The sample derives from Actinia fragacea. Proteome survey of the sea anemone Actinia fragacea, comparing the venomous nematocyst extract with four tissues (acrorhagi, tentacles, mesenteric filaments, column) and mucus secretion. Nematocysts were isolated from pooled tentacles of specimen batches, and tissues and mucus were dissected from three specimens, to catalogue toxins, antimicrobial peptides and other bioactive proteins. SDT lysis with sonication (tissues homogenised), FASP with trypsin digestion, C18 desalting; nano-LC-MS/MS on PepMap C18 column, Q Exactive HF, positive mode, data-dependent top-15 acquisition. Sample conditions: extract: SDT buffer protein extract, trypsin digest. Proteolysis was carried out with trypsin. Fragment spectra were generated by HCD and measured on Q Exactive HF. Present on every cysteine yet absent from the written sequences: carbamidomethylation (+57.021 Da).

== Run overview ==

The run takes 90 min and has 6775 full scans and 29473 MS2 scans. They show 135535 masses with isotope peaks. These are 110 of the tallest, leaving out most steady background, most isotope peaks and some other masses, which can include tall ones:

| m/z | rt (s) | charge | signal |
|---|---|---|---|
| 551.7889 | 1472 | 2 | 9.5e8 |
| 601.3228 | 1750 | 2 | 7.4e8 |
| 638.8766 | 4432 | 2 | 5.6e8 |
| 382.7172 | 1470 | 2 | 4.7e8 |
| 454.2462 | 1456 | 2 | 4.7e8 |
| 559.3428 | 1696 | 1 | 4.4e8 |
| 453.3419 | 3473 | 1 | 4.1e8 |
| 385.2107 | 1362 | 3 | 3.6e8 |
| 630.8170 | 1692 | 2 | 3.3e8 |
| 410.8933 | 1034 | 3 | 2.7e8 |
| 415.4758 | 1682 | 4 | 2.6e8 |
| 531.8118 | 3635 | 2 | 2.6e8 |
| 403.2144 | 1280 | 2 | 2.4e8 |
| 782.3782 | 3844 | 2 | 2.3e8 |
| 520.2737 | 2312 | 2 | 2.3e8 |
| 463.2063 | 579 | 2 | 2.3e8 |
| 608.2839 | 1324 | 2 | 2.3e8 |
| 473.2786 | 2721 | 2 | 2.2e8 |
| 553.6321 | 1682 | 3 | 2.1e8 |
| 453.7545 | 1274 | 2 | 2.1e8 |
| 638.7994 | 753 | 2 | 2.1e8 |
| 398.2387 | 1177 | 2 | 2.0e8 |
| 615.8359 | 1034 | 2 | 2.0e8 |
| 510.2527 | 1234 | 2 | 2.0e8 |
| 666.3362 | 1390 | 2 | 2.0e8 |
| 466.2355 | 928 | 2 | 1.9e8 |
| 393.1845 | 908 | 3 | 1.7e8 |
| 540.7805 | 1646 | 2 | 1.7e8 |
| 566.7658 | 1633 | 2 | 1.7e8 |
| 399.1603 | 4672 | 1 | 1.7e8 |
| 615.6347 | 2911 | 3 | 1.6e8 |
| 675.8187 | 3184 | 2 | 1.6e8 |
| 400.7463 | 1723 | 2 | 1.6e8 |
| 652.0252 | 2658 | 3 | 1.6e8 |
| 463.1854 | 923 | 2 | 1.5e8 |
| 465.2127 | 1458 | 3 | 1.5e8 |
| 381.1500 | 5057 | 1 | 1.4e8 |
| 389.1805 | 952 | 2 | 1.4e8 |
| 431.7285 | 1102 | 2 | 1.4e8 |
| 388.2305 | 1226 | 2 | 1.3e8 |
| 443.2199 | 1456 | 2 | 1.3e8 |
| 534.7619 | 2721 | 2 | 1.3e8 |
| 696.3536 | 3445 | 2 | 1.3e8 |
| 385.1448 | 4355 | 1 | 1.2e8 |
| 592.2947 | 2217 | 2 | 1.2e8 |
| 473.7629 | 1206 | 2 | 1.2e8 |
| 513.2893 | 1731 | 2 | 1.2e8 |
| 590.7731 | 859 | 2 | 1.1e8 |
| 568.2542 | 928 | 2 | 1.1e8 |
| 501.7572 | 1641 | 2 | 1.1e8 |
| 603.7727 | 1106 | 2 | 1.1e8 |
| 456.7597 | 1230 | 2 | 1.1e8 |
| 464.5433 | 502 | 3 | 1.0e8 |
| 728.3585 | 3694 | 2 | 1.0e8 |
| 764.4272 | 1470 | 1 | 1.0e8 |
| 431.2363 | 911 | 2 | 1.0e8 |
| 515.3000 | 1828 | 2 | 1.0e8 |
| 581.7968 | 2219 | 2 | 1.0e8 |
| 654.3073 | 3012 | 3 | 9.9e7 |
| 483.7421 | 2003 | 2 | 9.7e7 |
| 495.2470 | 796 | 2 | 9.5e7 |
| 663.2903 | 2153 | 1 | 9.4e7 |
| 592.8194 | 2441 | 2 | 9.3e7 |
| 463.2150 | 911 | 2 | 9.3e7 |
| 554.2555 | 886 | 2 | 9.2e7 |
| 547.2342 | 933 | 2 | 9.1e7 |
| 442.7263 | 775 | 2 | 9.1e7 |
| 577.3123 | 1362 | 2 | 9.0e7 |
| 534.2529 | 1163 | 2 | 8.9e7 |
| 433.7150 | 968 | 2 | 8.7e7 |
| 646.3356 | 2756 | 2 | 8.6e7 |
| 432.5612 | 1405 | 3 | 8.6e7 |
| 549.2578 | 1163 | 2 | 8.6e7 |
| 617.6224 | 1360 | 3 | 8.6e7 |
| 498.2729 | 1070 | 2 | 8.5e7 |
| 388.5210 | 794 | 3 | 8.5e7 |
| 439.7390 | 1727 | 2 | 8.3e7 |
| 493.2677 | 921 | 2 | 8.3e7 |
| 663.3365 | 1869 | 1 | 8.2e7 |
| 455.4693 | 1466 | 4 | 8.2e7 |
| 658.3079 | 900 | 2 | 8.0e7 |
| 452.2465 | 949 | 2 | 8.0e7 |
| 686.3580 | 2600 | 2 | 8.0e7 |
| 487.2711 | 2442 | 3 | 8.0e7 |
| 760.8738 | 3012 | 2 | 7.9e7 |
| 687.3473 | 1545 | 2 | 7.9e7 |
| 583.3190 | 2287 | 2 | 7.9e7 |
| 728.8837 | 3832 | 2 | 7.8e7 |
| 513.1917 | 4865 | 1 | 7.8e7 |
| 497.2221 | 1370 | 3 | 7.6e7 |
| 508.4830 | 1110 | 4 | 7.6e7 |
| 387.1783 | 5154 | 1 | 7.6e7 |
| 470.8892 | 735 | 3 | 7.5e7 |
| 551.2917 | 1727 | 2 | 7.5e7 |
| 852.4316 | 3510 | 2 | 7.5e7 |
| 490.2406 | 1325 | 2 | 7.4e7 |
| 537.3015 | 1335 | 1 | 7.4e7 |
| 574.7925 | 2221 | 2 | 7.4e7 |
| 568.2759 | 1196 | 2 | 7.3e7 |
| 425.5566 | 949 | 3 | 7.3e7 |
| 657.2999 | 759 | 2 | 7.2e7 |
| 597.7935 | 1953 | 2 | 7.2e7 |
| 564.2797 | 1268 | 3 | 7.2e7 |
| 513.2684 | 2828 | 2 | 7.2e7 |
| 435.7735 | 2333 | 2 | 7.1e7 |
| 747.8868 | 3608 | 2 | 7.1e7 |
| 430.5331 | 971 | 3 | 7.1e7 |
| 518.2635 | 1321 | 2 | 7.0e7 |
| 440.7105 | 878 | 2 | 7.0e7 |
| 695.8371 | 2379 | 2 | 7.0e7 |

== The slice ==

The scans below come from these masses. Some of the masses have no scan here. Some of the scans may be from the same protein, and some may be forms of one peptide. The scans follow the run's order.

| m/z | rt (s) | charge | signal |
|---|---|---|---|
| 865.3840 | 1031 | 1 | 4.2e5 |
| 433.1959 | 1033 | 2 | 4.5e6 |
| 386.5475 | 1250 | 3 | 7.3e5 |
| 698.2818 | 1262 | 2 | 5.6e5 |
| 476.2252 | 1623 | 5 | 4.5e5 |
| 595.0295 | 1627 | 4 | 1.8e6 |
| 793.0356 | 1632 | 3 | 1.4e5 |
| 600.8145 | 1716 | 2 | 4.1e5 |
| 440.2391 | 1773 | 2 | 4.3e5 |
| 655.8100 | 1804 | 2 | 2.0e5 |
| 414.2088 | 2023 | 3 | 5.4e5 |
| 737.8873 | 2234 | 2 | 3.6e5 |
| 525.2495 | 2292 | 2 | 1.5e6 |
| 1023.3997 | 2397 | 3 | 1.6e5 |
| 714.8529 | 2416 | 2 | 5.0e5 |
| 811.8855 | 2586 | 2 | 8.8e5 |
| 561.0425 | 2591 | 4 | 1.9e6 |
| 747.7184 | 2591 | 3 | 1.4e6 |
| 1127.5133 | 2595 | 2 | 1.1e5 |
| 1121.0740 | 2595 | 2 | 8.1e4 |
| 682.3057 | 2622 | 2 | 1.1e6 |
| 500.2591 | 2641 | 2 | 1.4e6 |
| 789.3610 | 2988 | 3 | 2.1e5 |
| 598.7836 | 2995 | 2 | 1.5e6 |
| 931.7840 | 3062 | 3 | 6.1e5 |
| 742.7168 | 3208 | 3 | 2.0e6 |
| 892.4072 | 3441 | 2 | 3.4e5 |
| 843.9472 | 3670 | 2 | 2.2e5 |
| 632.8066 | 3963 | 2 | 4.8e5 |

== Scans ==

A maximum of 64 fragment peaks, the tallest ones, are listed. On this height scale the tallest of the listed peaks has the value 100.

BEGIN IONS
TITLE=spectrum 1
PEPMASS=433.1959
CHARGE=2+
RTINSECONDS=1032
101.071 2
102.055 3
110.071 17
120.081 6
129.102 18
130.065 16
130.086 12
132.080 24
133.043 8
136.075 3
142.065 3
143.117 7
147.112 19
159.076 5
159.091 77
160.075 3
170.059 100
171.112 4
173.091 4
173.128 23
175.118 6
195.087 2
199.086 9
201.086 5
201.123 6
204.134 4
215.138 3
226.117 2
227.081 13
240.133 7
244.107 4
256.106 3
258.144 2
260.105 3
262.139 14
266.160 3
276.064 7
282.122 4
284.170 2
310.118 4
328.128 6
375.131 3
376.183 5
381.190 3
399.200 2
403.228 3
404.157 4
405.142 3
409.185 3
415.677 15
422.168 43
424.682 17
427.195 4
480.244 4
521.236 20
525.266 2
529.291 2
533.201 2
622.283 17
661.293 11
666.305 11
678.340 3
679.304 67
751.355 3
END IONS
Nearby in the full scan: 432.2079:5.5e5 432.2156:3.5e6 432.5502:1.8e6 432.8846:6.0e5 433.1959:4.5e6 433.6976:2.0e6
Peak identities: y1-H2O at 129.102; y1-NH3 at 130.086; Imm-C(cam) at 133.043; y1 at 147.112; int GT at 159.076; Imm-W at 159.091; int TV-CO at 173.128; int TV at 201.123; int GTV-H2O at 240.133; b2 at 244.107; int GTV at 258.144; int VC at 260.105; y2 at 262.139; int CD at 276.064; int VCD at 375.131; y3-H2O at 404.157; y3-NH3 at 405.142; y3 at 422.168; p-NH3(2+) at 424.682; y4 at 521.236; y5 at 622.283; y6-H2O at 661.293; y6 at 679.304
Match: WGTVCDK [99%]
From: LOW QUALITY PROTEIN: scavenger receptor cysteine-rich domain superfamily protein-like (LOC116287676, A0A6P8H440, Actinia tenebrosa)

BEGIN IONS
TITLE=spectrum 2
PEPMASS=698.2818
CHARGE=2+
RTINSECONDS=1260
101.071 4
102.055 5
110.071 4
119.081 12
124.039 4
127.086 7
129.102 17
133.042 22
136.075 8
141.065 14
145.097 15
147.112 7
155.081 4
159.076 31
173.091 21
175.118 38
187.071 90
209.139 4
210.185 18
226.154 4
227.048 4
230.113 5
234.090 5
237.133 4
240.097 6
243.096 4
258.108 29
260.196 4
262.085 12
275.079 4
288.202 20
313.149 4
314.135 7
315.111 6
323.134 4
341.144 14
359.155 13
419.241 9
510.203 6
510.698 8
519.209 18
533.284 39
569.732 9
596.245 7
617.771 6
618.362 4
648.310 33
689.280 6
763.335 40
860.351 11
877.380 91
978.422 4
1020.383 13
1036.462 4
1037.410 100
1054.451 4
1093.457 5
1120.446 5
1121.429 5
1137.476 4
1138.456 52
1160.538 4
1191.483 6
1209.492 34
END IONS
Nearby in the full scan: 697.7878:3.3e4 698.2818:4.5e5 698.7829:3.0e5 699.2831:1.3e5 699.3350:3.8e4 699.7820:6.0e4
Peak identities: Imm-E at 102.055; Imm-C(cam) at 133.042; int AT-CO at 145.097; int AT-H2O at 155.081; a2 at 159.076; int AT at 173.091; y1 at 175.118; b2 at 187.071; a3 at 230.113; int TC-CO at 234.090; b3-H2O at 240.097; b3 at 258.108; int TC at 262.085; int CN at 275.079; y2 at 288.202; b4-H2O at 341.144; b4 at 359.155; y3 at 419.241; y8-H2O(2+) at 510.203; y8-NH3(2+) at 510.698; y8(2+) at 519.209; y4 at 533.284; y9(2+) at 569.732; y10-H2O(2+) at 596.245; y5 at 648.310; p-H2O(2+) at 689.280; y6 at 763.335; y7-NH3 at 860.351; y7 at 877.380; y8-NH3 at 1020.383; y8 at 1037.410; y9-H2O at 1120.446; y9-NH3 at 1121.429; y9 at 1138.456; y10-H2O at 1191.483; y10 at 1209.492
Match: GEATCNDDNMLR [99%]
From: a variant or close relative of LOW QUALITY PROTEIN: scavenger receptor cysteine-rich domain superfamily protein-like (LOC116287676, A0A6P8H440, Actinia tenebrosa)

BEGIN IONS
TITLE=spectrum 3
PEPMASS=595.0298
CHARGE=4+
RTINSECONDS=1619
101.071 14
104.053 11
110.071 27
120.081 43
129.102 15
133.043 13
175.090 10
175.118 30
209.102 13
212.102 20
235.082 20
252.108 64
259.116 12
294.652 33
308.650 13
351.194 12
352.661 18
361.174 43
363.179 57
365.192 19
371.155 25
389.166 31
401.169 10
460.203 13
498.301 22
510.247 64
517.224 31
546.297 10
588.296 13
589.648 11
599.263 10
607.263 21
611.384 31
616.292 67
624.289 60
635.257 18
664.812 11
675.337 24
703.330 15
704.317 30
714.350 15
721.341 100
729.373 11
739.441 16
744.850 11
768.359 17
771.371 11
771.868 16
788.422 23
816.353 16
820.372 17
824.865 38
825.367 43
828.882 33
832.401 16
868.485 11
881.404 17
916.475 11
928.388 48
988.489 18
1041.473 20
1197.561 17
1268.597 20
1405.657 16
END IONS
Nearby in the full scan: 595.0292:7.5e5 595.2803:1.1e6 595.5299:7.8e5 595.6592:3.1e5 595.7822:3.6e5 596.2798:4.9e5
Peak identities: Imm-M at 104.053; Imm-H at 110.071; Imm-F at 120.081; Imm-C(cam) at 133.043; y1 at 175.118; int HA at 209.102; int PN at 212.102; b2-NH3 at 235.082; b2 at 252.108; b5(2+) at 259.116; b6(2+) at 308.650; y6-NH3(2+) at 352.661; y6(2+) at 361.174; y3 at 363.179; b7(2+) at 365.192; b3-H2O at 371.155; b3 at 389.166; b4 at 460.203; y4 at 510.247; b5 at 517.224; a6 at 588.296; b6-NH3 at 599.263; y5-NH3 at 607.263; b6 at 616.292; y5 at 624.289; b12(2+) at 664.812; y6-NH3 at 704.317; b13(2+) at 714.350; y6 at 721.341; b7 at 729.373; y13(2+) at 744.850; b14(2+) at 771.371; b14(2+) iso1 at 771.868; y14-NH3(2+) at 816.353; b15-NH3(2+) at 820.372; y14(2+) at 824.865; y14(2+) iso1 at 825.367; b15(2+) at 828.882; y15(2+) at 881.404
Match: NHHAGVICERPGVNDPNFGMR [99%]
From: LOW QUALITY PROTEIN: scavenger receptor cysteine-rich domain superfamily protein-like (LOC116287676, A0A6P8H440, Actinia tenebrosa)

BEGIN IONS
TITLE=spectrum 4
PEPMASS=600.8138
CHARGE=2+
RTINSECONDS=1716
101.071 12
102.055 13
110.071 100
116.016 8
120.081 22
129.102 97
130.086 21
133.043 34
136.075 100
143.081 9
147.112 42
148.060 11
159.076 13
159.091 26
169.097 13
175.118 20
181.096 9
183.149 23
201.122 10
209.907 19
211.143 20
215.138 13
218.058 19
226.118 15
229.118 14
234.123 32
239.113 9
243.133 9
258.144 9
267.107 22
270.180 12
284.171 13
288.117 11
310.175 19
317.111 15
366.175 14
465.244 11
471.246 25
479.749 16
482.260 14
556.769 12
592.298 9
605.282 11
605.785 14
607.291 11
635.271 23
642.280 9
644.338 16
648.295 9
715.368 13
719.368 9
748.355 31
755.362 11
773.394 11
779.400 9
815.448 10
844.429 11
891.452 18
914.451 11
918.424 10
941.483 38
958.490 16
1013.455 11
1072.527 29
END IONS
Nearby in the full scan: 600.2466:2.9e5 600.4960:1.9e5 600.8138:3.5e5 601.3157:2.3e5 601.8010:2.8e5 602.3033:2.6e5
Peak identities: Imm-F at 120.081; y1-H2O at 129.102; y1-NH3 at 130.086; Imm-Y at 136.075; y1 at 147.112; b2-NH3 at 169.097; y2 at 310.175; y4 at 482.260; p-NH3(2+) at 592.298; b7 at 719.368; b9 at 891.452; y10 at 1072.527
Match: KGFDSAITAYK [70%]; else anything else [30%]
From: a variant or close relative of LOW QUALITY PROTEIN: scavenger receptor cysteine-rich domain superfamily protein-like (LOC116287676, A0A6P8H440, Actinia tenebrosa), if the peptide is right

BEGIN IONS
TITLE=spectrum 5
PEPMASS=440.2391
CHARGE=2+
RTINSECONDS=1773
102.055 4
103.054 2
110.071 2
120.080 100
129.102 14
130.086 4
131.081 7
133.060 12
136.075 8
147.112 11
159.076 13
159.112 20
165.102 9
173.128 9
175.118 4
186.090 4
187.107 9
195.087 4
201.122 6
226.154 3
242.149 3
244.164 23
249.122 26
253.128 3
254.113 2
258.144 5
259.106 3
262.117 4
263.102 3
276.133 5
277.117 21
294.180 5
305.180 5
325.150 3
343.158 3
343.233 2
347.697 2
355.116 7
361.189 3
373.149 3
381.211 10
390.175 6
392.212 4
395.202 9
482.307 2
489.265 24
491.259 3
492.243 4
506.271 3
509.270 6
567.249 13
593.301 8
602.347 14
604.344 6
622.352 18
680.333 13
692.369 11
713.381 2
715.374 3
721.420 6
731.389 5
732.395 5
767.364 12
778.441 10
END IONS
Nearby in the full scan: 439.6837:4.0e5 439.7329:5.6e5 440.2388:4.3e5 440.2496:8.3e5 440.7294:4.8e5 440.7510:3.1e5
Peak identities: Imm-F at 120.080; y1-H2O at 129.102; y1-NH3 at 130.086; y1 at 147.112; y2-H2O at 226.154; y2 at 244.164; b2-NH3 at 259.106; b2 at 276.133; y3 at 343.233; b3-NH3 at 373.149; b3 at 390.175; y5 at 604.344; y6-NH3 at 715.374; y6 at 732.395
Match: FQNFVPK [99%]
From: Uncharacterized protein LOC116289900 (LOC116289900, A0A6P8HAR1, Actinia tenebrosa)

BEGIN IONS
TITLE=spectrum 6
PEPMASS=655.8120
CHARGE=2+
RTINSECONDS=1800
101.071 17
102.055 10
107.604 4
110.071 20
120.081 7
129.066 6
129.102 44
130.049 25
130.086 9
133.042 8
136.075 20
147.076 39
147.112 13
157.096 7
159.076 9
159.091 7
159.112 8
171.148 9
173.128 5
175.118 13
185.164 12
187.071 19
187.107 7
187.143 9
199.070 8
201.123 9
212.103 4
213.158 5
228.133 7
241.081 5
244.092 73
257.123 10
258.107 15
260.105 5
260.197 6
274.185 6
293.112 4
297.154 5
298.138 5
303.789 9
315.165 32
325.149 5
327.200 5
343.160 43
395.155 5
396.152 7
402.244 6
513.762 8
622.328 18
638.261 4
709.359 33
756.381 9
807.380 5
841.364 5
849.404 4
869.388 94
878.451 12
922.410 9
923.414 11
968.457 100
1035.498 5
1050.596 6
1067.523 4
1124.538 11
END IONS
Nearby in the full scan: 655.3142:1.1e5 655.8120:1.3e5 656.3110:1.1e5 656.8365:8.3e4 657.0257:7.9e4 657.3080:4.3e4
Peak identities: Imm-Q at 101.071; int AG at 129.066; int GV-CO at 129.102; Imm-C(cam) at 133.042; Imm-Y at 136.075; int GV at 157.096; a2 at 159.076; y1 at 175.118; b2 at 187.071; int QV at 228.133; b3 at 244.092; int VC at 260.105; y2 at 274.185; a4 at 315.165; b4-H2O at 325.149; int AGVV at 327.200; b4 at 343.160; y3 at 402.244; y5 at 622.328; y6 at 709.359; y7 at 869.388; y8 at 968.457; y9 at 1067.523; y10 at 1124.538
Match: DAGVVCSGYQVR [99%]
From: LOW QUALITY PROTEIN: scavenger receptor cysteine-rich domain superfamily protein-like (LOC116287676, A0A6P8H440, Actinia tenebrosa)

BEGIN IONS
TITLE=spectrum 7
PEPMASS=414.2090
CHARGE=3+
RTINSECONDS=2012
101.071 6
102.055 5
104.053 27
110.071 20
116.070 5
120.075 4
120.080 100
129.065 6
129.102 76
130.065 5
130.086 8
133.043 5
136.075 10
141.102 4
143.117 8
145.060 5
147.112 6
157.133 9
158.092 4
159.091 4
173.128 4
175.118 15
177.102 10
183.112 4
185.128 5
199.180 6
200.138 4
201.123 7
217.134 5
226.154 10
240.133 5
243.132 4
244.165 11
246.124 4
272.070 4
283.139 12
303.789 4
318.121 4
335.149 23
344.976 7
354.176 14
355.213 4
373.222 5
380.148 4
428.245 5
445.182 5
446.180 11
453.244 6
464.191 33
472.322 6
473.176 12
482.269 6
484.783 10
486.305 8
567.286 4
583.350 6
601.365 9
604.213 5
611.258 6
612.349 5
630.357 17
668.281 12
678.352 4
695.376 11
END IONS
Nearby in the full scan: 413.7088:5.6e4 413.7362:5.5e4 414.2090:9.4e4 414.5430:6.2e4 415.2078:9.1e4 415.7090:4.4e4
Peak identities: Imm-E at 102.055; Imm-F at 120.080; Imm-C(cam) at 133.043; y1-NH3 at 158.092; y1 at 175.118; b2 at 226.154; y2-NH3 at 318.121; y2 at 335.149; b3-H2O at 355.213; b3 at 373.222; y3-H2O at 446.180; y3 at 464.191; b4 at 486.305; y4 at 611.258; b6-H2O at 612.349; b6 at 630.357; y5 at 668.281
Match: KPFLSGFECR [99%]
From: LOW QUALITY PROTEIN: scavenger receptor cysteine-rich domain superfamily protein-like (LOC116287676, A0A6P8H440, Actinia tenebrosa)

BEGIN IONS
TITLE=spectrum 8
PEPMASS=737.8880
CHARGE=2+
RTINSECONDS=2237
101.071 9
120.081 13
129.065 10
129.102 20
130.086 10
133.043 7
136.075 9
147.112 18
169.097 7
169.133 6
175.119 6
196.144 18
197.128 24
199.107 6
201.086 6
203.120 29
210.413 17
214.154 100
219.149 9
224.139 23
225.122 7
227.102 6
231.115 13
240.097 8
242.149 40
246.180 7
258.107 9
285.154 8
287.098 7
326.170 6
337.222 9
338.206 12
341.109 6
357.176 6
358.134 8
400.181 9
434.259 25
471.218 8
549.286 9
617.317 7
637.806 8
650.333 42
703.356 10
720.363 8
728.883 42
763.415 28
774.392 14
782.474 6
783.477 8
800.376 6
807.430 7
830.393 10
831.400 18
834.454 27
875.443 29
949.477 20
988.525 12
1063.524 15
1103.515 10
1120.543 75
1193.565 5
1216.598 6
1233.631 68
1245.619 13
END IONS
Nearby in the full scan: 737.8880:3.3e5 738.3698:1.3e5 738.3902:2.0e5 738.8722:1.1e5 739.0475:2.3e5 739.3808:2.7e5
Peak identities: a1 at 101.071; y1-H2O at 129.102; y1-NH3 at 130.086; y1 at 147.112; a2 at 214.154; b2-H2O at 224.139; b2-NH3 at 225.122; b2 at 242.149; y2 at 246.180; int IGN at 285.154; int GND at 287.098; b3-H2O at 337.222; b3-NH3 at 338.206; int GNDA at 358.134; int IGND at 400.181; y4 at 434.259; y5 at 549.286; y12(2+) at 617.317; y6 at 650.333; p-H2O(2+) at 728.883; y7 at 763.415; b8-H2O at 807.430; y8 at 834.454; y9 at 949.477; y10 at 1063.524; y11-NH3 at 1103.515; y11 at 1120.543; y12-NH3 at 1216.598; y12 at 1233.631
Match: QIIGNDAITDSTVK [50%]; else QILGNDAITDSTVK [50%]
From: LOW QUALITY PROTEIN: scavenger receptor cysteine-rich domain superfamily protein-like (LOC116287676, A0A6P8H440, Actinia tenebrosa)

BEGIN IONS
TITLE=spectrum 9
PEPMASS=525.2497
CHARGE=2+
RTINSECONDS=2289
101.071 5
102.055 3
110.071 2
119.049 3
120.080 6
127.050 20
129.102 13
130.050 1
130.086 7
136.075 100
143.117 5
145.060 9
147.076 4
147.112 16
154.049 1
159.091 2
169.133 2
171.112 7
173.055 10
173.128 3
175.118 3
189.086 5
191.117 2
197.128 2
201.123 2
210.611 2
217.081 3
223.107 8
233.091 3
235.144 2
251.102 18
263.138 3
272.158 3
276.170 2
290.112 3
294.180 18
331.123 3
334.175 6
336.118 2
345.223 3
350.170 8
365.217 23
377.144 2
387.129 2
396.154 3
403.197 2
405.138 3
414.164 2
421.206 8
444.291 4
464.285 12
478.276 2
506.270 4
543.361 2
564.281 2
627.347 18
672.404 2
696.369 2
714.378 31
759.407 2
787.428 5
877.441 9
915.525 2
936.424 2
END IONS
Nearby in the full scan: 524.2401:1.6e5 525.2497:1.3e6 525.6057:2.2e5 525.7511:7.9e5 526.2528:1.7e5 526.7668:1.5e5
Peak identities: Imm-F at 120.080; y1-H2O at 129.102; y1-NH3 at 130.086; Imm-Y at 136.075; int VA-CO at 143.117; a2 at 145.060; y1 at 147.112; int VA at 171.112; b2 at 173.055; int YS-CO at 223.107; int YS-H2O at 233.091; int YV-CO at 235.144; int YS at 251.102; int YV at 263.138; y2-H2O at 276.170; y2 at 294.180; int YVA at 334.175; b3 at 336.118; int SYV at 350.170; y3 at 365.217; int YSY-H2O at 396.154; b4-H2O at 405.138; int YSY at 414.164; int SYVA at 421.206; y4 at 464.285; y5 at 627.347; y6-H2O at 696.369; y6 at 714.378; y7 at 877.441
Match: GDYSYVAFK [99%]
From: LOW QUALITY PROTEIN: scavenger receptor cysteine-rich domain superfamily protein-like (LOC116287676, A0A6P8H440, Actinia tenebrosa)

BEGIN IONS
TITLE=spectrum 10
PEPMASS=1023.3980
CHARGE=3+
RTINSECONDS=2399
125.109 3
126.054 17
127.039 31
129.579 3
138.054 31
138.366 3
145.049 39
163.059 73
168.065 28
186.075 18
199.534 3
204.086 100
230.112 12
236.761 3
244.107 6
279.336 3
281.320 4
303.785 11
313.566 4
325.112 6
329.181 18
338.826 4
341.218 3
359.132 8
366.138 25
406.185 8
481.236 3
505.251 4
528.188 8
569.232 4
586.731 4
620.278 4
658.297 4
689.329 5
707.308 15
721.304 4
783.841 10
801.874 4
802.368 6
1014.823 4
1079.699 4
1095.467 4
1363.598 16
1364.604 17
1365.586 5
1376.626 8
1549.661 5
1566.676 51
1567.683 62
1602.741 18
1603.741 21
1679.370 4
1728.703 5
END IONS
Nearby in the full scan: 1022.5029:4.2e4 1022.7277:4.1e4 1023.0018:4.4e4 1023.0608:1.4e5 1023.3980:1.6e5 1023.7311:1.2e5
Peak identities: ox HexNAc fragment at 138.054; ox HexNAc-2H2O at 168.065; ox HexNAc-H2O at 186.075; ox HexNAc at 204.086; b2 at 244.107; b3 at 359.132; ox HexHexNAc at 366.138; y3 at 406.185; y4 at 505.251; ox Hex2HexNAc at 528.188; b5-NH3 at 569.232; y5 at 620.278; y6 at 707.308; Y1(2+) at 783.841; Y0 at 1363.598; Y0 iso1 at 1364.604; Y1 at 1566.676; Y1 iso1 at 1567.683
Match: GWDIN(+1702.58)ASDVACR selected as M+2 [90%]
From: LOW QUALITY PROTEIN: scavenger receptor cysteine-rich domain superfamily protein-like (LOC116287676, A0A6P8H440, Actinia tenebrosa)

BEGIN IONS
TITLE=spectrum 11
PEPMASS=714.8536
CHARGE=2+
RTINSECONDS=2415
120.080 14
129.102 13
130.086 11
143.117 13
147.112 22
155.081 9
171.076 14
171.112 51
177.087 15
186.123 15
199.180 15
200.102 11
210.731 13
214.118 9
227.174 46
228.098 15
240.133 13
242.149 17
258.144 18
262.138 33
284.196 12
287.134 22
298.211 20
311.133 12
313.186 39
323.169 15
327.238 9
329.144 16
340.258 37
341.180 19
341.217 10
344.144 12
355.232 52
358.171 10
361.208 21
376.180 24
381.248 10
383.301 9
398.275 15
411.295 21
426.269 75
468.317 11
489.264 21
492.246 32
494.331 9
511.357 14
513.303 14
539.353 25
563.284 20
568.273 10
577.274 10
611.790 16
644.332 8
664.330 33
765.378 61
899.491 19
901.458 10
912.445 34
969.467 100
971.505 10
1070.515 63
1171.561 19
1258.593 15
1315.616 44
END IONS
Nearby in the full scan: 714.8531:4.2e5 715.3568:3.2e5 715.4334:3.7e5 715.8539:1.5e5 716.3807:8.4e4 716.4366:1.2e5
Peak identities: Imm-F at 120.080; y1-H2O at 129.102; y1-NH3 at 130.086; a2 at 143.117; y1 at 147.112; b2 at 171.112; b3-H2O at 240.133; b3 at 258.144; y2 at 262.138; b4-H2O at 341.180; y3 at 361.208; y4 at 492.246; y5 at 563.284; y11-H2O(2+) at 577.274; b7 at 664.330; b8 at 765.378; y8 at 912.445; y9 at 969.467; y10 at 1070.515; y11 at 1171.561; y12 at 1258.593; y13 at 1315.616
Match: IGSTTGFTTAMVDK [99%]
From: Uncharacterized protein LOC116289900 (LOC116289900, A0A6P8HAR1, Actinia tenebrosa)

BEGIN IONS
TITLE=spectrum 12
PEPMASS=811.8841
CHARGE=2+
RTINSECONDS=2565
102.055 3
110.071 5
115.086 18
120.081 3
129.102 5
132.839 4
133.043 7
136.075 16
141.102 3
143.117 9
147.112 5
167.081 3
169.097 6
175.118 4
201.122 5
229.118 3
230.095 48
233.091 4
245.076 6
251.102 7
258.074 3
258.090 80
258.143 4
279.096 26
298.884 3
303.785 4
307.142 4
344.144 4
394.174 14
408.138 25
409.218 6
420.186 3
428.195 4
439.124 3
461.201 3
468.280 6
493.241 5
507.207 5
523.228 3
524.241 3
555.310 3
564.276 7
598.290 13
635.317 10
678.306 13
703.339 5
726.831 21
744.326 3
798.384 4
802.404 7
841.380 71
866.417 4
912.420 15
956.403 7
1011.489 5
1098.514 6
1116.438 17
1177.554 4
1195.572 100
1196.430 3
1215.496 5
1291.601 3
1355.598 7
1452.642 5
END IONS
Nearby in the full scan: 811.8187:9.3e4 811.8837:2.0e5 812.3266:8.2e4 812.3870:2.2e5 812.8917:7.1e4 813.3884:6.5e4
Peak identities: y1-H2O at 129.102; Imm-C(cam) at 133.043; Imm-Y at 136.075; a2 at 143.117; y1 at 147.112; int GVT at 258.143; y2 at 307.142; b4 at 428.195; y5 at 564.276; y11(2+) at 598.290; y6 at 635.317; y12(2+) at 678.306; y13(2+) at 726.831; y7 at 798.384; y8 at 912.420; y9 at 1011.489; y10 at 1098.514; y11-H2O at 1177.554; y11 at 1195.572; y12 at 1355.598; y13 at 1452.642
Match: GLPCPSVNYAGVTCK [99%]
From: LOW QUALITY PROTEIN: scavenger receptor cysteine-rich domain superfamily protein-like (LOC116287676, A0A6P8H440, Actinia tenebrosa)

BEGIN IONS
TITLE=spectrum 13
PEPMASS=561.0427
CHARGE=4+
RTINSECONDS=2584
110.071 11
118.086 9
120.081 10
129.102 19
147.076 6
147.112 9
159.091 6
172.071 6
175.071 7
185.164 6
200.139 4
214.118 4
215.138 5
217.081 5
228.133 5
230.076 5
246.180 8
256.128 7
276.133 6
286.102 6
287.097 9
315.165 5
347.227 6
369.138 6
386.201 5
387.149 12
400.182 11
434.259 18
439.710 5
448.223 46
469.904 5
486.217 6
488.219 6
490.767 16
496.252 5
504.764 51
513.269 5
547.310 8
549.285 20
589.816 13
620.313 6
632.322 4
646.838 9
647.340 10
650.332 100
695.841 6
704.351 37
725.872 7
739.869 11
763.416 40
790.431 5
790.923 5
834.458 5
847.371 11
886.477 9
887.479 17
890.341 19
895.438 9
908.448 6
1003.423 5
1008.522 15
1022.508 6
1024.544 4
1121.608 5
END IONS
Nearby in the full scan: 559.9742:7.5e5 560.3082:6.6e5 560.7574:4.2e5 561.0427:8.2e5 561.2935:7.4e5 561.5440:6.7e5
Peak identities: Imm-H at 110.071; Imm-F at 120.081; y1-H2O at 129.102; y1 at 147.112; int GN at 172.071; b2 at 200.139; int IT at 215.138; int TD at 217.081; int ND at 230.076; y2 at 246.180; int FQ at 276.133; int GND at 287.097; b3 at 315.165; y3 at 347.227; b4 at 386.201; int IGND at 400.182; y4 at 434.259; b8-NH3(2+) at 439.710; b8(2+) at 448.223; b13(3+) at 469.904; b9-NH3(2+) at 496.252; b9(2+) at 504.764; y5 at 549.285; b11(2+) at 589.816; b6 at 620.313; b12(2+) at 646.838; b12(2+) iso1 at 647.340; y6 at 650.332; b13-NH3(2+) at 695.841; b13(2+) at 704.351; b14(2+) at 739.869; y7 at 763.416; y8 at 834.458; b8 at 895.438; b9 at 1008.522; b10 at 1121.608
Match: KADAPHFQIIGNDAITDSTVK [99%]
From: a variant or close relative of LOW QUALITY PROTEIN: scavenger receptor cysteine-rich domain superfamily protein-like (LOC116287676, A0A6P8H440, Actinia tenebrosa)

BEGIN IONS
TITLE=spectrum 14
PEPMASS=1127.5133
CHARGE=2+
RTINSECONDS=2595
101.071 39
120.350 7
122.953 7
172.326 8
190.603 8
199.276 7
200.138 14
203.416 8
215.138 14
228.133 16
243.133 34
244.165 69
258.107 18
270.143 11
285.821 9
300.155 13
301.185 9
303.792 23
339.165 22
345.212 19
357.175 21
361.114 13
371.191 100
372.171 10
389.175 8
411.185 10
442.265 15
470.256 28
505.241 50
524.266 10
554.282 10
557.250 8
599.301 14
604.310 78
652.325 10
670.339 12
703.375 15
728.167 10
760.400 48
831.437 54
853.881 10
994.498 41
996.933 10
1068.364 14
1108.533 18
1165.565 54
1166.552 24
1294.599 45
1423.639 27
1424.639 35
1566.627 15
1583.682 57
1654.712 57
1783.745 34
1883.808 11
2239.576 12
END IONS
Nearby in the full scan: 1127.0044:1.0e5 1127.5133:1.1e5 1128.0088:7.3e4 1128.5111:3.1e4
Peak identities: Imm-Q at 101.071; int QV-CO at 200.138; a2 at 215.138; int QV at 228.133; b2 at 243.133; y2 at 244.165; int EQ at 258.107; int EQV-H2O at 339.165; y3 at 345.212; int EQV at 357.175; b3 at 371.191; a4 at 442.265; b4 at 470.256; y4 at 505.241; y5 at 604.310; y6 at 703.375; y7 at 760.400; y8 at 831.437; y9 at 994.498; y10 at 1108.533; y17 at 1883.808
Match: LEQVNTCEGDNYAGVVCTPK [90%]
From: a variant or close relative of LOW QUALITY PROTEIN: scavenger receptor cysteine-rich domain superfamily protein-like (LOC116287676, A0A6P8H440, Actinia tenebrosa)

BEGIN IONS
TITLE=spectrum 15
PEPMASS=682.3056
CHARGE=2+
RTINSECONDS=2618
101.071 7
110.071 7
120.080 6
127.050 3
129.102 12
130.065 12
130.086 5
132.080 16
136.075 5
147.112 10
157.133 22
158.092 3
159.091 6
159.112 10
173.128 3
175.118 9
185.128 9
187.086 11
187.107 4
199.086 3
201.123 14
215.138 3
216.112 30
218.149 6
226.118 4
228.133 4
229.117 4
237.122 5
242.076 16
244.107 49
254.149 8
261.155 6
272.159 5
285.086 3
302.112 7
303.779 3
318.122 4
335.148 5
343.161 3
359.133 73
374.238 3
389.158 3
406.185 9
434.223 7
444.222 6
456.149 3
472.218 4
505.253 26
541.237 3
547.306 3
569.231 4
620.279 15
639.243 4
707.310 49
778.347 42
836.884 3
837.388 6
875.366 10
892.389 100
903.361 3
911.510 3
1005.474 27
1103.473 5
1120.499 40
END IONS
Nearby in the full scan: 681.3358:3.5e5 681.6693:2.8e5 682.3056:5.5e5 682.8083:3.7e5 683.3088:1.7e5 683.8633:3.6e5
Peak identities: y1-NH3 at 158.092; Imm-W at 159.091; y1 at 175.118; int DI-CO at 201.123; a2 at 216.112; int IN at 228.133; int DI at 229.117; b2 at 244.107; int WD at 302.112; y2-NH3 at 318.122; y2 at 335.148; int DIN at 343.161; b3 at 359.133; y3-NH3 at 389.158; y3 at 406.185; a4 at 444.222; b4 at 472.218; y4 at 505.253; b5-NH3 at 569.231; y5 at 620.279; y6 at 707.310; y7 at 778.347; y8-NH3 at 875.366; y8 at 892.389; y9 at 1005.474; y10-NH3 at 1103.473; y10 at 1120.499
Match: GWDINASDVACR [99%]
From: LOW QUALITY PROTEIN: scavenger receptor cysteine-rich domain superfamily protein-like (LOC116287676, A0A6P8H440, Actinia tenebrosa)

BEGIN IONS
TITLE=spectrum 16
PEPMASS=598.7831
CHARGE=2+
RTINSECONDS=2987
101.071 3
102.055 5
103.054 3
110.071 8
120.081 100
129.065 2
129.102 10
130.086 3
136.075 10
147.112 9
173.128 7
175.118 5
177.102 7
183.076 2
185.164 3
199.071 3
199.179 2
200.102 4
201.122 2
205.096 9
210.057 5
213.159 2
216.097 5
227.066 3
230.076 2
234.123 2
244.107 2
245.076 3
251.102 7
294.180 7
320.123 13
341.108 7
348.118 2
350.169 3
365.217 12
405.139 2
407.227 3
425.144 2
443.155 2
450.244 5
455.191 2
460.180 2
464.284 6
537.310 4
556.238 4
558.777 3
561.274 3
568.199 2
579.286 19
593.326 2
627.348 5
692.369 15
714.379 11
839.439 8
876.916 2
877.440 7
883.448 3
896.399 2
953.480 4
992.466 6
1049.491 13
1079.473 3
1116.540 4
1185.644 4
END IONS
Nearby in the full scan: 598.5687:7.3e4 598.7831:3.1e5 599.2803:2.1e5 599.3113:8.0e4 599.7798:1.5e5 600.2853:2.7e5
Against scan 9, this peptide measures about 147.07 Da heavier. Recurring here: that scan's y1, y2, y3, y4, y5, y6 and y7. Shifted by that mass: scan 9's b2 to 320.123 (b3 here).
Peak identities: Imm-F at 120.081; y1-H2O at 129.102; y1-NH3 at 130.086; Imm-Y at 136.075; y1 at 147.112; a2 at 177.102; b2 at 205.096; int YS at 251.102; y2 at 294.180; b3 at 320.123; int SYV at 350.169; y3 at 365.217; y4 at 464.284; y5 at 627.348; y6 at 714.379; y7 at 877.440; y8 at 992.466; y9 at 1049.491
Match: FGDYSYVAFK [99%]
From: LOW QUALITY PROTEIN: scavenger receptor cysteine-rich domain superfamily protein-like (LOC116287676, A0A6P8H440, Actinia tenebrosa)

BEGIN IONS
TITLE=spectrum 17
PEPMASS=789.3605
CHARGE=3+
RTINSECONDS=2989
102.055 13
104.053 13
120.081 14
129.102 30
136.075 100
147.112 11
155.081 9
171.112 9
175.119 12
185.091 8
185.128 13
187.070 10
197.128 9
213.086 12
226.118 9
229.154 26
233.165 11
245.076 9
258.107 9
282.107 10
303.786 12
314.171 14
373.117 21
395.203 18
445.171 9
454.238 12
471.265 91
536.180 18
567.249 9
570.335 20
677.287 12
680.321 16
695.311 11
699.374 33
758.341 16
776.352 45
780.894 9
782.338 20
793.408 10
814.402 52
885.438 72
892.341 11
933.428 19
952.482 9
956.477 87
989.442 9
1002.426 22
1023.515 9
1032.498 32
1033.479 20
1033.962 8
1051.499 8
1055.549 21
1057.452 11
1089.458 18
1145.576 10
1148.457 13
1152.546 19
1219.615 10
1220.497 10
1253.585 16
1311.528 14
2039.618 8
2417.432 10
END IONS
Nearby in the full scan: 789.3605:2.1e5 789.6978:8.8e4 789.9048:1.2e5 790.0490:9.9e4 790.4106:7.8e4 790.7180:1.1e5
Peak identities: Imm-E at 102.055; Imm-Y at 136.075; int VA at 171.112; y1 at 175.119; int PD-CO at 185.091; int AD at 187.070; int VP at 197.128; int PD at 213.086; int PQ at 226.118; int DE at 245.076; int AAD at 258.107; int PDC at 373.117; y4-NH3 at 454.238; y4 at 471.265; int PDCY at 536.180; y5 at 570.335; b7 at 677.287; y6 at 699.374; b8-H2O at 758.341; b8 at 776.352; y7 at 814.402; y8 at 885.438; y9 at 956.477; y10 at 1055.549; b11 at 1148.457; b12 at 1311.528
Match: AAADQGYVPDCYVAADEVPQAR [99%]
From: Uncharacterized protein LOC116289900 (LOC116289900, A0A6P8HAR1, Actinia tenebrosa)

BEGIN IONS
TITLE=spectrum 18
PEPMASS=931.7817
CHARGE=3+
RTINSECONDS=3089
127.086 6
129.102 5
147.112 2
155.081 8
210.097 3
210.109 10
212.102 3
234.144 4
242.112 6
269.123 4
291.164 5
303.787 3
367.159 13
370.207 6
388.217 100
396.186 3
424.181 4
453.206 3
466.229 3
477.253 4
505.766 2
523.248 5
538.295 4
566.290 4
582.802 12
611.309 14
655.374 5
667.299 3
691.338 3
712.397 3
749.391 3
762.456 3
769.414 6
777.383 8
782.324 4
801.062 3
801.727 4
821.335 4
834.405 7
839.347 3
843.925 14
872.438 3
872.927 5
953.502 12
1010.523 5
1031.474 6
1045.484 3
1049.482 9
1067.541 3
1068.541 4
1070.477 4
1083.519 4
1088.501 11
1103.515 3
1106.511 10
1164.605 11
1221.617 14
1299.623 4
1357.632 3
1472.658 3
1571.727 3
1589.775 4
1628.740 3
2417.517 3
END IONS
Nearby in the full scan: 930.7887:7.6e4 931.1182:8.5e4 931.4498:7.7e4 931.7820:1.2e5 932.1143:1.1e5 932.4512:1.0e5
Peak identities: a2 at 127.086; y1-H2O at 129.102; y1 at 147.112; b2 at 155.081; int GPG at 212.102; y2 at 234.144; b3 at 242.112; int GPGG at 269.123; y3 at 291.164; int PPGD at 367.159; y4-H2O at 370.207; y4 at 388.217; b5 at 396.186; int PGGPSG at 453.206; int PPGDV at 466.229; y11(2+) at 477.253; y12(2+) at 505.766; int PPGDVG at 523.248; y14(2+) at 582.802; y15(2+) at 611.309; y7 at 655.374; y8 at 712.397; y9 at 769.414; y20(2+) at 843.925; y21(2+) at 872.438; y11 at 953.502; y12 at 1010.523; y13 at 1067.541; y13 iso1 at 1068.541; y14 at 1164.605; y15 at 1221.617; y19 at 1589.775
Match: GPSGPP(+15.99)GSNGP(+15.99)LGPPGDVGPGGPSGGPGLPGSK [35%]; else GPSGPP(+15.99)GSNGP(+15.99)LGPPGDVGPGGPSGGPGIPGSK [35%]; else anything else [30%]
From: Collagen alpha-1(I) chain-like (LOC116293465, A0A6P8HLZ0, Actinia tenebrosa), if the peptide is right

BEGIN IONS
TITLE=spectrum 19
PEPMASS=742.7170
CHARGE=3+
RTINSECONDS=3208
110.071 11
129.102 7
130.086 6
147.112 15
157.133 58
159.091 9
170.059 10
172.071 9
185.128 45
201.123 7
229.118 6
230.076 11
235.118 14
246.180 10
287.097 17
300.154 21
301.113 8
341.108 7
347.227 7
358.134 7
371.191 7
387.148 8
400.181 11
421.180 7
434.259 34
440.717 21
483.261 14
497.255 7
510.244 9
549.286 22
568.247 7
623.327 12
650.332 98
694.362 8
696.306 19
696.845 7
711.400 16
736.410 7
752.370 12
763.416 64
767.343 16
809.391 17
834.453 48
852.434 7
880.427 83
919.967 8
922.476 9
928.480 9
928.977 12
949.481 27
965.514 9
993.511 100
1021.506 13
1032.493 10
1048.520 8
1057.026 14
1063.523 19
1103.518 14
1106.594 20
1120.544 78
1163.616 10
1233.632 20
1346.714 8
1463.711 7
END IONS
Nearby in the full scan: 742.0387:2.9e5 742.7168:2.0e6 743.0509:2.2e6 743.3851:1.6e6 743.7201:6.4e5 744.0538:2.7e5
Peak identities: Imm-H at 110.071; y1-H2O at 129.102; y1-NH3 at 130.086; y1 at 147.112; a2 at 157.133; int GN at 172.071; b2 at 185.128; int TV at 201.123; int ND at 230.076; int PH at 235.118; y2 at 246.180; int GND at 287.097; b3 at 300.154; int NDA at 301.113; y3 at 347.227; int GNDA at 358.134; b4 at 371.191; int LGND at 400.181; int DAPH at 421.180; y4 at 434.259; b8(2+) at 440.717; b9(2+) at 497.255; int PHFQ at 510.244; y5 at 549.286; int PHFQI at 623.327; y6 at 650.332; b13(2+) at 696.845; int PHFQIL at 736.410; b7 at 752.370; y7 at 763.416; y8 at 834.453; a8 at 852.434; b8 at 880.427; y17-NH3(2+) at 919.967; y17(2+) at 928.480; y17(2+) iso1 at 928.977; y9 at 949.481; a9 at 965.514; b9 at 993.511; y19(2+) at 1021.506; y20-NH3(2+) at 1048.520; y20(2+) at 1057.026; y10 at 1063.523; y11-NH3 at 1103.518; b10 at 1106.594; y11 at 1120.544; b11 at 1163.616; y12 at 1233.632; y13 at 1346.714; b14 at 1463.711
Match: IADAPHFQILGNDAITDSTVK [99%]
From: LOW QUALITY PROTEIN: scavenger receptor cysteine-rich domain superfamily protein-like (LOC116287676, A0A6P8H440, Actinia tenebrosa)

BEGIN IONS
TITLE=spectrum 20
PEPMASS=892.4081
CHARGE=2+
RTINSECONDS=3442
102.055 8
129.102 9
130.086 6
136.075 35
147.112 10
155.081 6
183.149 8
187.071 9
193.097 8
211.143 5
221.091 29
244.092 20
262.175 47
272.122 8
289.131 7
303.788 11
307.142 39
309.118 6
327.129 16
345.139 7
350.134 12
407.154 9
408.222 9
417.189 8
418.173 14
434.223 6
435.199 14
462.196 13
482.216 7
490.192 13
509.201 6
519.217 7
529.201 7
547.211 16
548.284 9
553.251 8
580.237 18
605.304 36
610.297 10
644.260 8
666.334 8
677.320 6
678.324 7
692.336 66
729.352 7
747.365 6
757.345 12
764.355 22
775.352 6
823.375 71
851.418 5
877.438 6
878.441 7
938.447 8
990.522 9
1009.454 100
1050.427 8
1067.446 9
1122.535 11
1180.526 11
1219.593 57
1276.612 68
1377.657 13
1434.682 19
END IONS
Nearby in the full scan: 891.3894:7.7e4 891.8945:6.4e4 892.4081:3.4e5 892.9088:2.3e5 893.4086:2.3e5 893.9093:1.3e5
Peak identities: Imm-E at 102.055; y1-H2O at 129.102; y1-NH3 at 130.086; Imm-Y at 136.075; y1 at 147.112; int GP at 155.081; int PI-CO at 183.149; int GE at 187.071; a2 at 193.097; int PI at 211.143; b2 at 221.091; int GEG at 244.092; y2-H2O at 289.131; y2 at 307.142; int GEGT at 345.139; b3 at 350.134; b4 at 407.154; y3-H2O at 417.189; y3-NH3 at 418.173; y3 at 435.199; b5-H2O at 490.192; b6-H2O at 547.211; y4 at 548.284; y5 at 605.304; y10(2+) at 610.297; b7-H2O at 644.260; y6 at 692.336; a8 at 747.365; b8-H2O at 757.345; b8 at 775.352; y7 at 823.375; y8 at 1009.454; y9 at 1122.535; y10 at 1219.593; y11 at 1276.612; y12 at 1377.657; y13 at 1434.682
Match: YGEGTGPIWMSGLQCK [99%]
From: a variant or close relative of LOW QUALITY PROTEIN: scavenger receptor cysteine-rich domain superfamily protein-like (LOC116287676, A0A6P8H440, Actinia tenebrosa)

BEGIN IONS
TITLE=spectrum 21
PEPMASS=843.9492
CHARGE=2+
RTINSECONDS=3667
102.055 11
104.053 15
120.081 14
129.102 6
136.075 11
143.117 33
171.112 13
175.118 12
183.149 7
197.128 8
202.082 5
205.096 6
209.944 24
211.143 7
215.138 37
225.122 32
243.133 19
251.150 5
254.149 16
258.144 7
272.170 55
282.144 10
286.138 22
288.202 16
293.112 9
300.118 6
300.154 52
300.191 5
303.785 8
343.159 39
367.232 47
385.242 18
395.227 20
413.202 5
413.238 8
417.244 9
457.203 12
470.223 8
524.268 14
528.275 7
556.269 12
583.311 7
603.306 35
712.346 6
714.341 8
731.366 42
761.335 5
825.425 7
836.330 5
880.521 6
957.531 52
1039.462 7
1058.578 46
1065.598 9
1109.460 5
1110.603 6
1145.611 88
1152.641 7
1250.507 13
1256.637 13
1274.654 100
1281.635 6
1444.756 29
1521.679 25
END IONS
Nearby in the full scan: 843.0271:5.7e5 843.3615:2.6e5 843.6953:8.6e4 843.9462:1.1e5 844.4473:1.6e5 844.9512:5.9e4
Peak identities: a1 at 102.055; int LG-CO at 143.117; int LG at 171.112; y1 at 175.118; a2 at 215.138; b2-H2O at 225.122; b2 at 243.133; b3-H2O at 282.144; y2 at 288.202; b3 at 300.154; a4 at 385.242; b4-H2O at 395.227; b4 at 413.238; y3 at 417.244; b5-H2O at 524.268; y4-H2O at 528.275; y5 at 603.306; b7-H2O at 712.346; y6-NH3 at 714.341; y6 at 731.366; b8-H2O at 825.425; y8 at 957.531; y9 at 1058.578; y10 at 1145.611; y11-H2O at 1256.637; y11 at 1274.654; y13 at 1444.756
Match: ELGIESTIIQGEELR [75%]; else anything else [25%]

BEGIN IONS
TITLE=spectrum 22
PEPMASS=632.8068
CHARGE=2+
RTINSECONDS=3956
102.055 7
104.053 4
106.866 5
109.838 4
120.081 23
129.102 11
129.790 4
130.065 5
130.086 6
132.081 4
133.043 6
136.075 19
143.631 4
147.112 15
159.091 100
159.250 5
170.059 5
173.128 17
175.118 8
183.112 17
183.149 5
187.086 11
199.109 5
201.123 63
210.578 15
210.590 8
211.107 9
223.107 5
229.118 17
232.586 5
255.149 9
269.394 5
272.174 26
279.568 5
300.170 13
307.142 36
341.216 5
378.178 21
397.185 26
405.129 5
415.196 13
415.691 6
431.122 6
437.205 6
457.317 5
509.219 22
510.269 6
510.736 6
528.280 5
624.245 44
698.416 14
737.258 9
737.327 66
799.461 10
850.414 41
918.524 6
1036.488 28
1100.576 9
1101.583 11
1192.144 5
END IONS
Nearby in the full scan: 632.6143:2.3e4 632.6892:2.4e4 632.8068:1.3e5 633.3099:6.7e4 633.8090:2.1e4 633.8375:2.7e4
Peak identities: a1 at 102.055; Imm-M at 104.053; y1-H2O at 129.102; y1-NH3 at 130.086; Imm-C(cam) at 133.043; y1 at 147.112; Imm-W at 159.091; a2 at 201.123; b2-H2O at 211.107; b2 at 229.118; int WL-CO at 272.174; int WL at 300.170; y2 at 307.142; y3 at 378.178; b3-H2O at 397.185; b3 at 415.196; y4 at 509.219; b4-H2O at 510.269; b4 at 528.280; y5 at 624.245; y6 at 737.327; y7 at 850.414; y8 at 1036.488
Match: EVWLLDMACK [99%]
From: LOW QUALITY PROTEIN: scavenger receptor cysteine-rich domain superfamily protein-like (LOC116287676, A0A6P8H440, Actinia tenebrosa)

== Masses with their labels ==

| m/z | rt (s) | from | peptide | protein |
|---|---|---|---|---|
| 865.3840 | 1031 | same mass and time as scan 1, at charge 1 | WGTVCDK | LOW QUALITY PROTEIN: scavenger receptor cysteine-rich domain superfamily protein-like (A0A6P8H440) |
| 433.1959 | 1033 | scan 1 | WGTVCDK | LOW QUALITY PROTEIN: scavenger receptor cysteine-rich domain superfamily protein-like (A0A6P8H440) |
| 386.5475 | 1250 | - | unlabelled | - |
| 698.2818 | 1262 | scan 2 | GEATCNDDNMLR | a variant or close relative of LOW QUALITY PROTEIN: scavenger receptor cysteine-rich domain superfamily protein-like (A0A6P8H440) |
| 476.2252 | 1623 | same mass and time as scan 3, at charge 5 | NHHAGVICERPGVNDPNFGMR | LOW QUALITY PROTEIN: scavenger receptor cysteine-rich domain superfamily protein-like (A0A6P8H440) |
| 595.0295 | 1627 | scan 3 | NHHAGVICERPGVNDPNFGMR | LOW QUALITY PROTEIN: scavenger receptor cysteine-rich domain superfamily protein-like (A0A6P8H440) |
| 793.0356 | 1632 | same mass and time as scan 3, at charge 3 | NHHAGVICERPGVNDPNFGMR | LOW QUALITY PROTEIN: scavenger receptor cysteine-rich domain superfamily protein-like (A0A6P8H440) |
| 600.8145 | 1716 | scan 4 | KGFDSAITAYK (uncertain) | a variant or close relative of LOW QUALITY PROTEIN: scavenger receptor cysteine-rich domain superfamily protein-like (A0A6P8H440), if the peptide is right |
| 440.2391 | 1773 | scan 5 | FQNFVPK | Uncharacterized protein LOC116289900 (A0A6P8HAR1) |
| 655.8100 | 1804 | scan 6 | DAGVVCSGYQVR | LOW QUALITY PROTEIN: scavenger receptor cysteine-rich domain superfamily protein-like (A0A6P8H440) |
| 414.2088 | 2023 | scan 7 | KPFLSGFECR | LOW QUALITY PROTEIN: scavenger receptor cysteine-rich domain superfamily protein-like (A0A6P8H440) |
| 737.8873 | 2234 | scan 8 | QIIGNDAITDSTVK (I or L uncertain) | LOW QUALITY PROTEIN: scavenger receptor cysteine-rich domain superfamily protein-like (A0A6P8H440) |
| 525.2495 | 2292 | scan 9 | GDYSYVAFK | LOW QUALITY PROTEIN: scavenger receptor cysteine-rich domain superfamily protein-like (A0A6P8H440) |
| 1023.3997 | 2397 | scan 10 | GWDIN(+1702.58)ASDVACR selected as M+2 | LOW QUALITY PROTEIN: scavenger receptor cysteine-rich domain superfamily protein-like (A0A6P8H440) |
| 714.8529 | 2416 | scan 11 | IGSTTGFTTAMVDK | Uncharacterized protein LOC116289900 (A0A6P8HAR1) |
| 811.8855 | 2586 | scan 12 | GLPCPSVNYAGVTCK | LOW QUALITY PROTEIN: scavenger receptor cysteine-rich domain superfamily protein-like (A0A6P8H440) |
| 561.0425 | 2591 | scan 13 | KADAPHFQIIGNDAITDSTVK | a variant or close relative of LOW QUALITY PROTEIN: scavenger receptor cysteine-rich domain superfamily protein-like (A0A6P8H440) |
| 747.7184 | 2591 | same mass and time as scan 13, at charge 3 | KADAPHFQIIGNDAITDSTVK | a variant or close relative of LOW QUALITY PROTEIN: scavenger receptor cysteine-rich domain superfamily protein-like (A0A6P8H440) |
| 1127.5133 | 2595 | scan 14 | LEQVNTCEGDNYAGVVCTPK | a variant or close relative of LOW QUALITY PROTEIN: scavenger receptor cysteine-rich domain superfamily protein-like (A0A6P8H440) |
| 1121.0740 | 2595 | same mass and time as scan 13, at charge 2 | KADAPHFQIIGNDAITDSTVK | a variant or close relative of LOW QUALITY PROTEIN: scavenger receptor cysteine-rich domain superfamily protein-like (A0A6P8H440) |
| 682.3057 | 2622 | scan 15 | GWDINASDVACR | LOW QUALITY PROTEIN: scavenger receptor cysteine-rich domain superfamily protein-like (A0A6P8H440) |
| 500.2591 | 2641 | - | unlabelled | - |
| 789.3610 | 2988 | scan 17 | AAADQGYVPDCYVAADEVPQAR | Uncharacterized protein LOC116289900 (A0A6P8HAR1) |
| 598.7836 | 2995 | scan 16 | FGDYSYVAFK | LOW QUALITY PROTEIN: scavenger receptor cysteine-rich domain superfamily protein-like (A0A6P8H440) |
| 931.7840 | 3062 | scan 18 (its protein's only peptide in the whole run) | GPSGPP(+15.99)GSNGP(+15.99)LGPPGDVGPGGPSGGPGLPGSK (only a guess) | Collagen alpha-1(I) chain-like (A0A6P8HLZ0), if the peptide is right (rests on one peptide) |
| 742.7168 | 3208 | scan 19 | IADAPHFQILGNDAITDSTVK | LOW QUALITY PROTEIN: scavenger receptor cysteine-rich domain superfamily protein-like (A0A6P8H440) |
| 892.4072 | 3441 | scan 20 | YGEGTGPIWMSGLQCK | a variant or close relative of LOW QUALITY PROTEIN: scavenger receptor cysteine-rich domain superfamily protein-like (A0A6P8H440) |
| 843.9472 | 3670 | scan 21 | ELGIESTIIQGEELR (uncertain) | - |
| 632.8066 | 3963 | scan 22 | EVWLLDMACK | LOW QUALITY PROTEIN: scavenger receptor cysteine-rich domain superfamily protein-like (A0A6P8H440) |

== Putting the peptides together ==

- Scans 1, 2, 3, 6, 7, 8, 9, 10, 12, 13, 14, 15, 16, 19, 20 and 22: 15 peptides of LOW QUALITY PROTEIN: scavenger receptor cysteine-rich domain superfamily protein-like (LOC116287676, A0A6P8H440, Actinia tenebrosa) or of its close relatives. Scan 4 may belong here too.
- Scans 5, 11 and 17: 3 peptides of Uncharacterized protein LOC116289900 (LOC116289900, A0A6P8HAR1, Actinia tenebrosa). These scans cover residues 151-157, 187-200 and 204-225 of its 334 residues.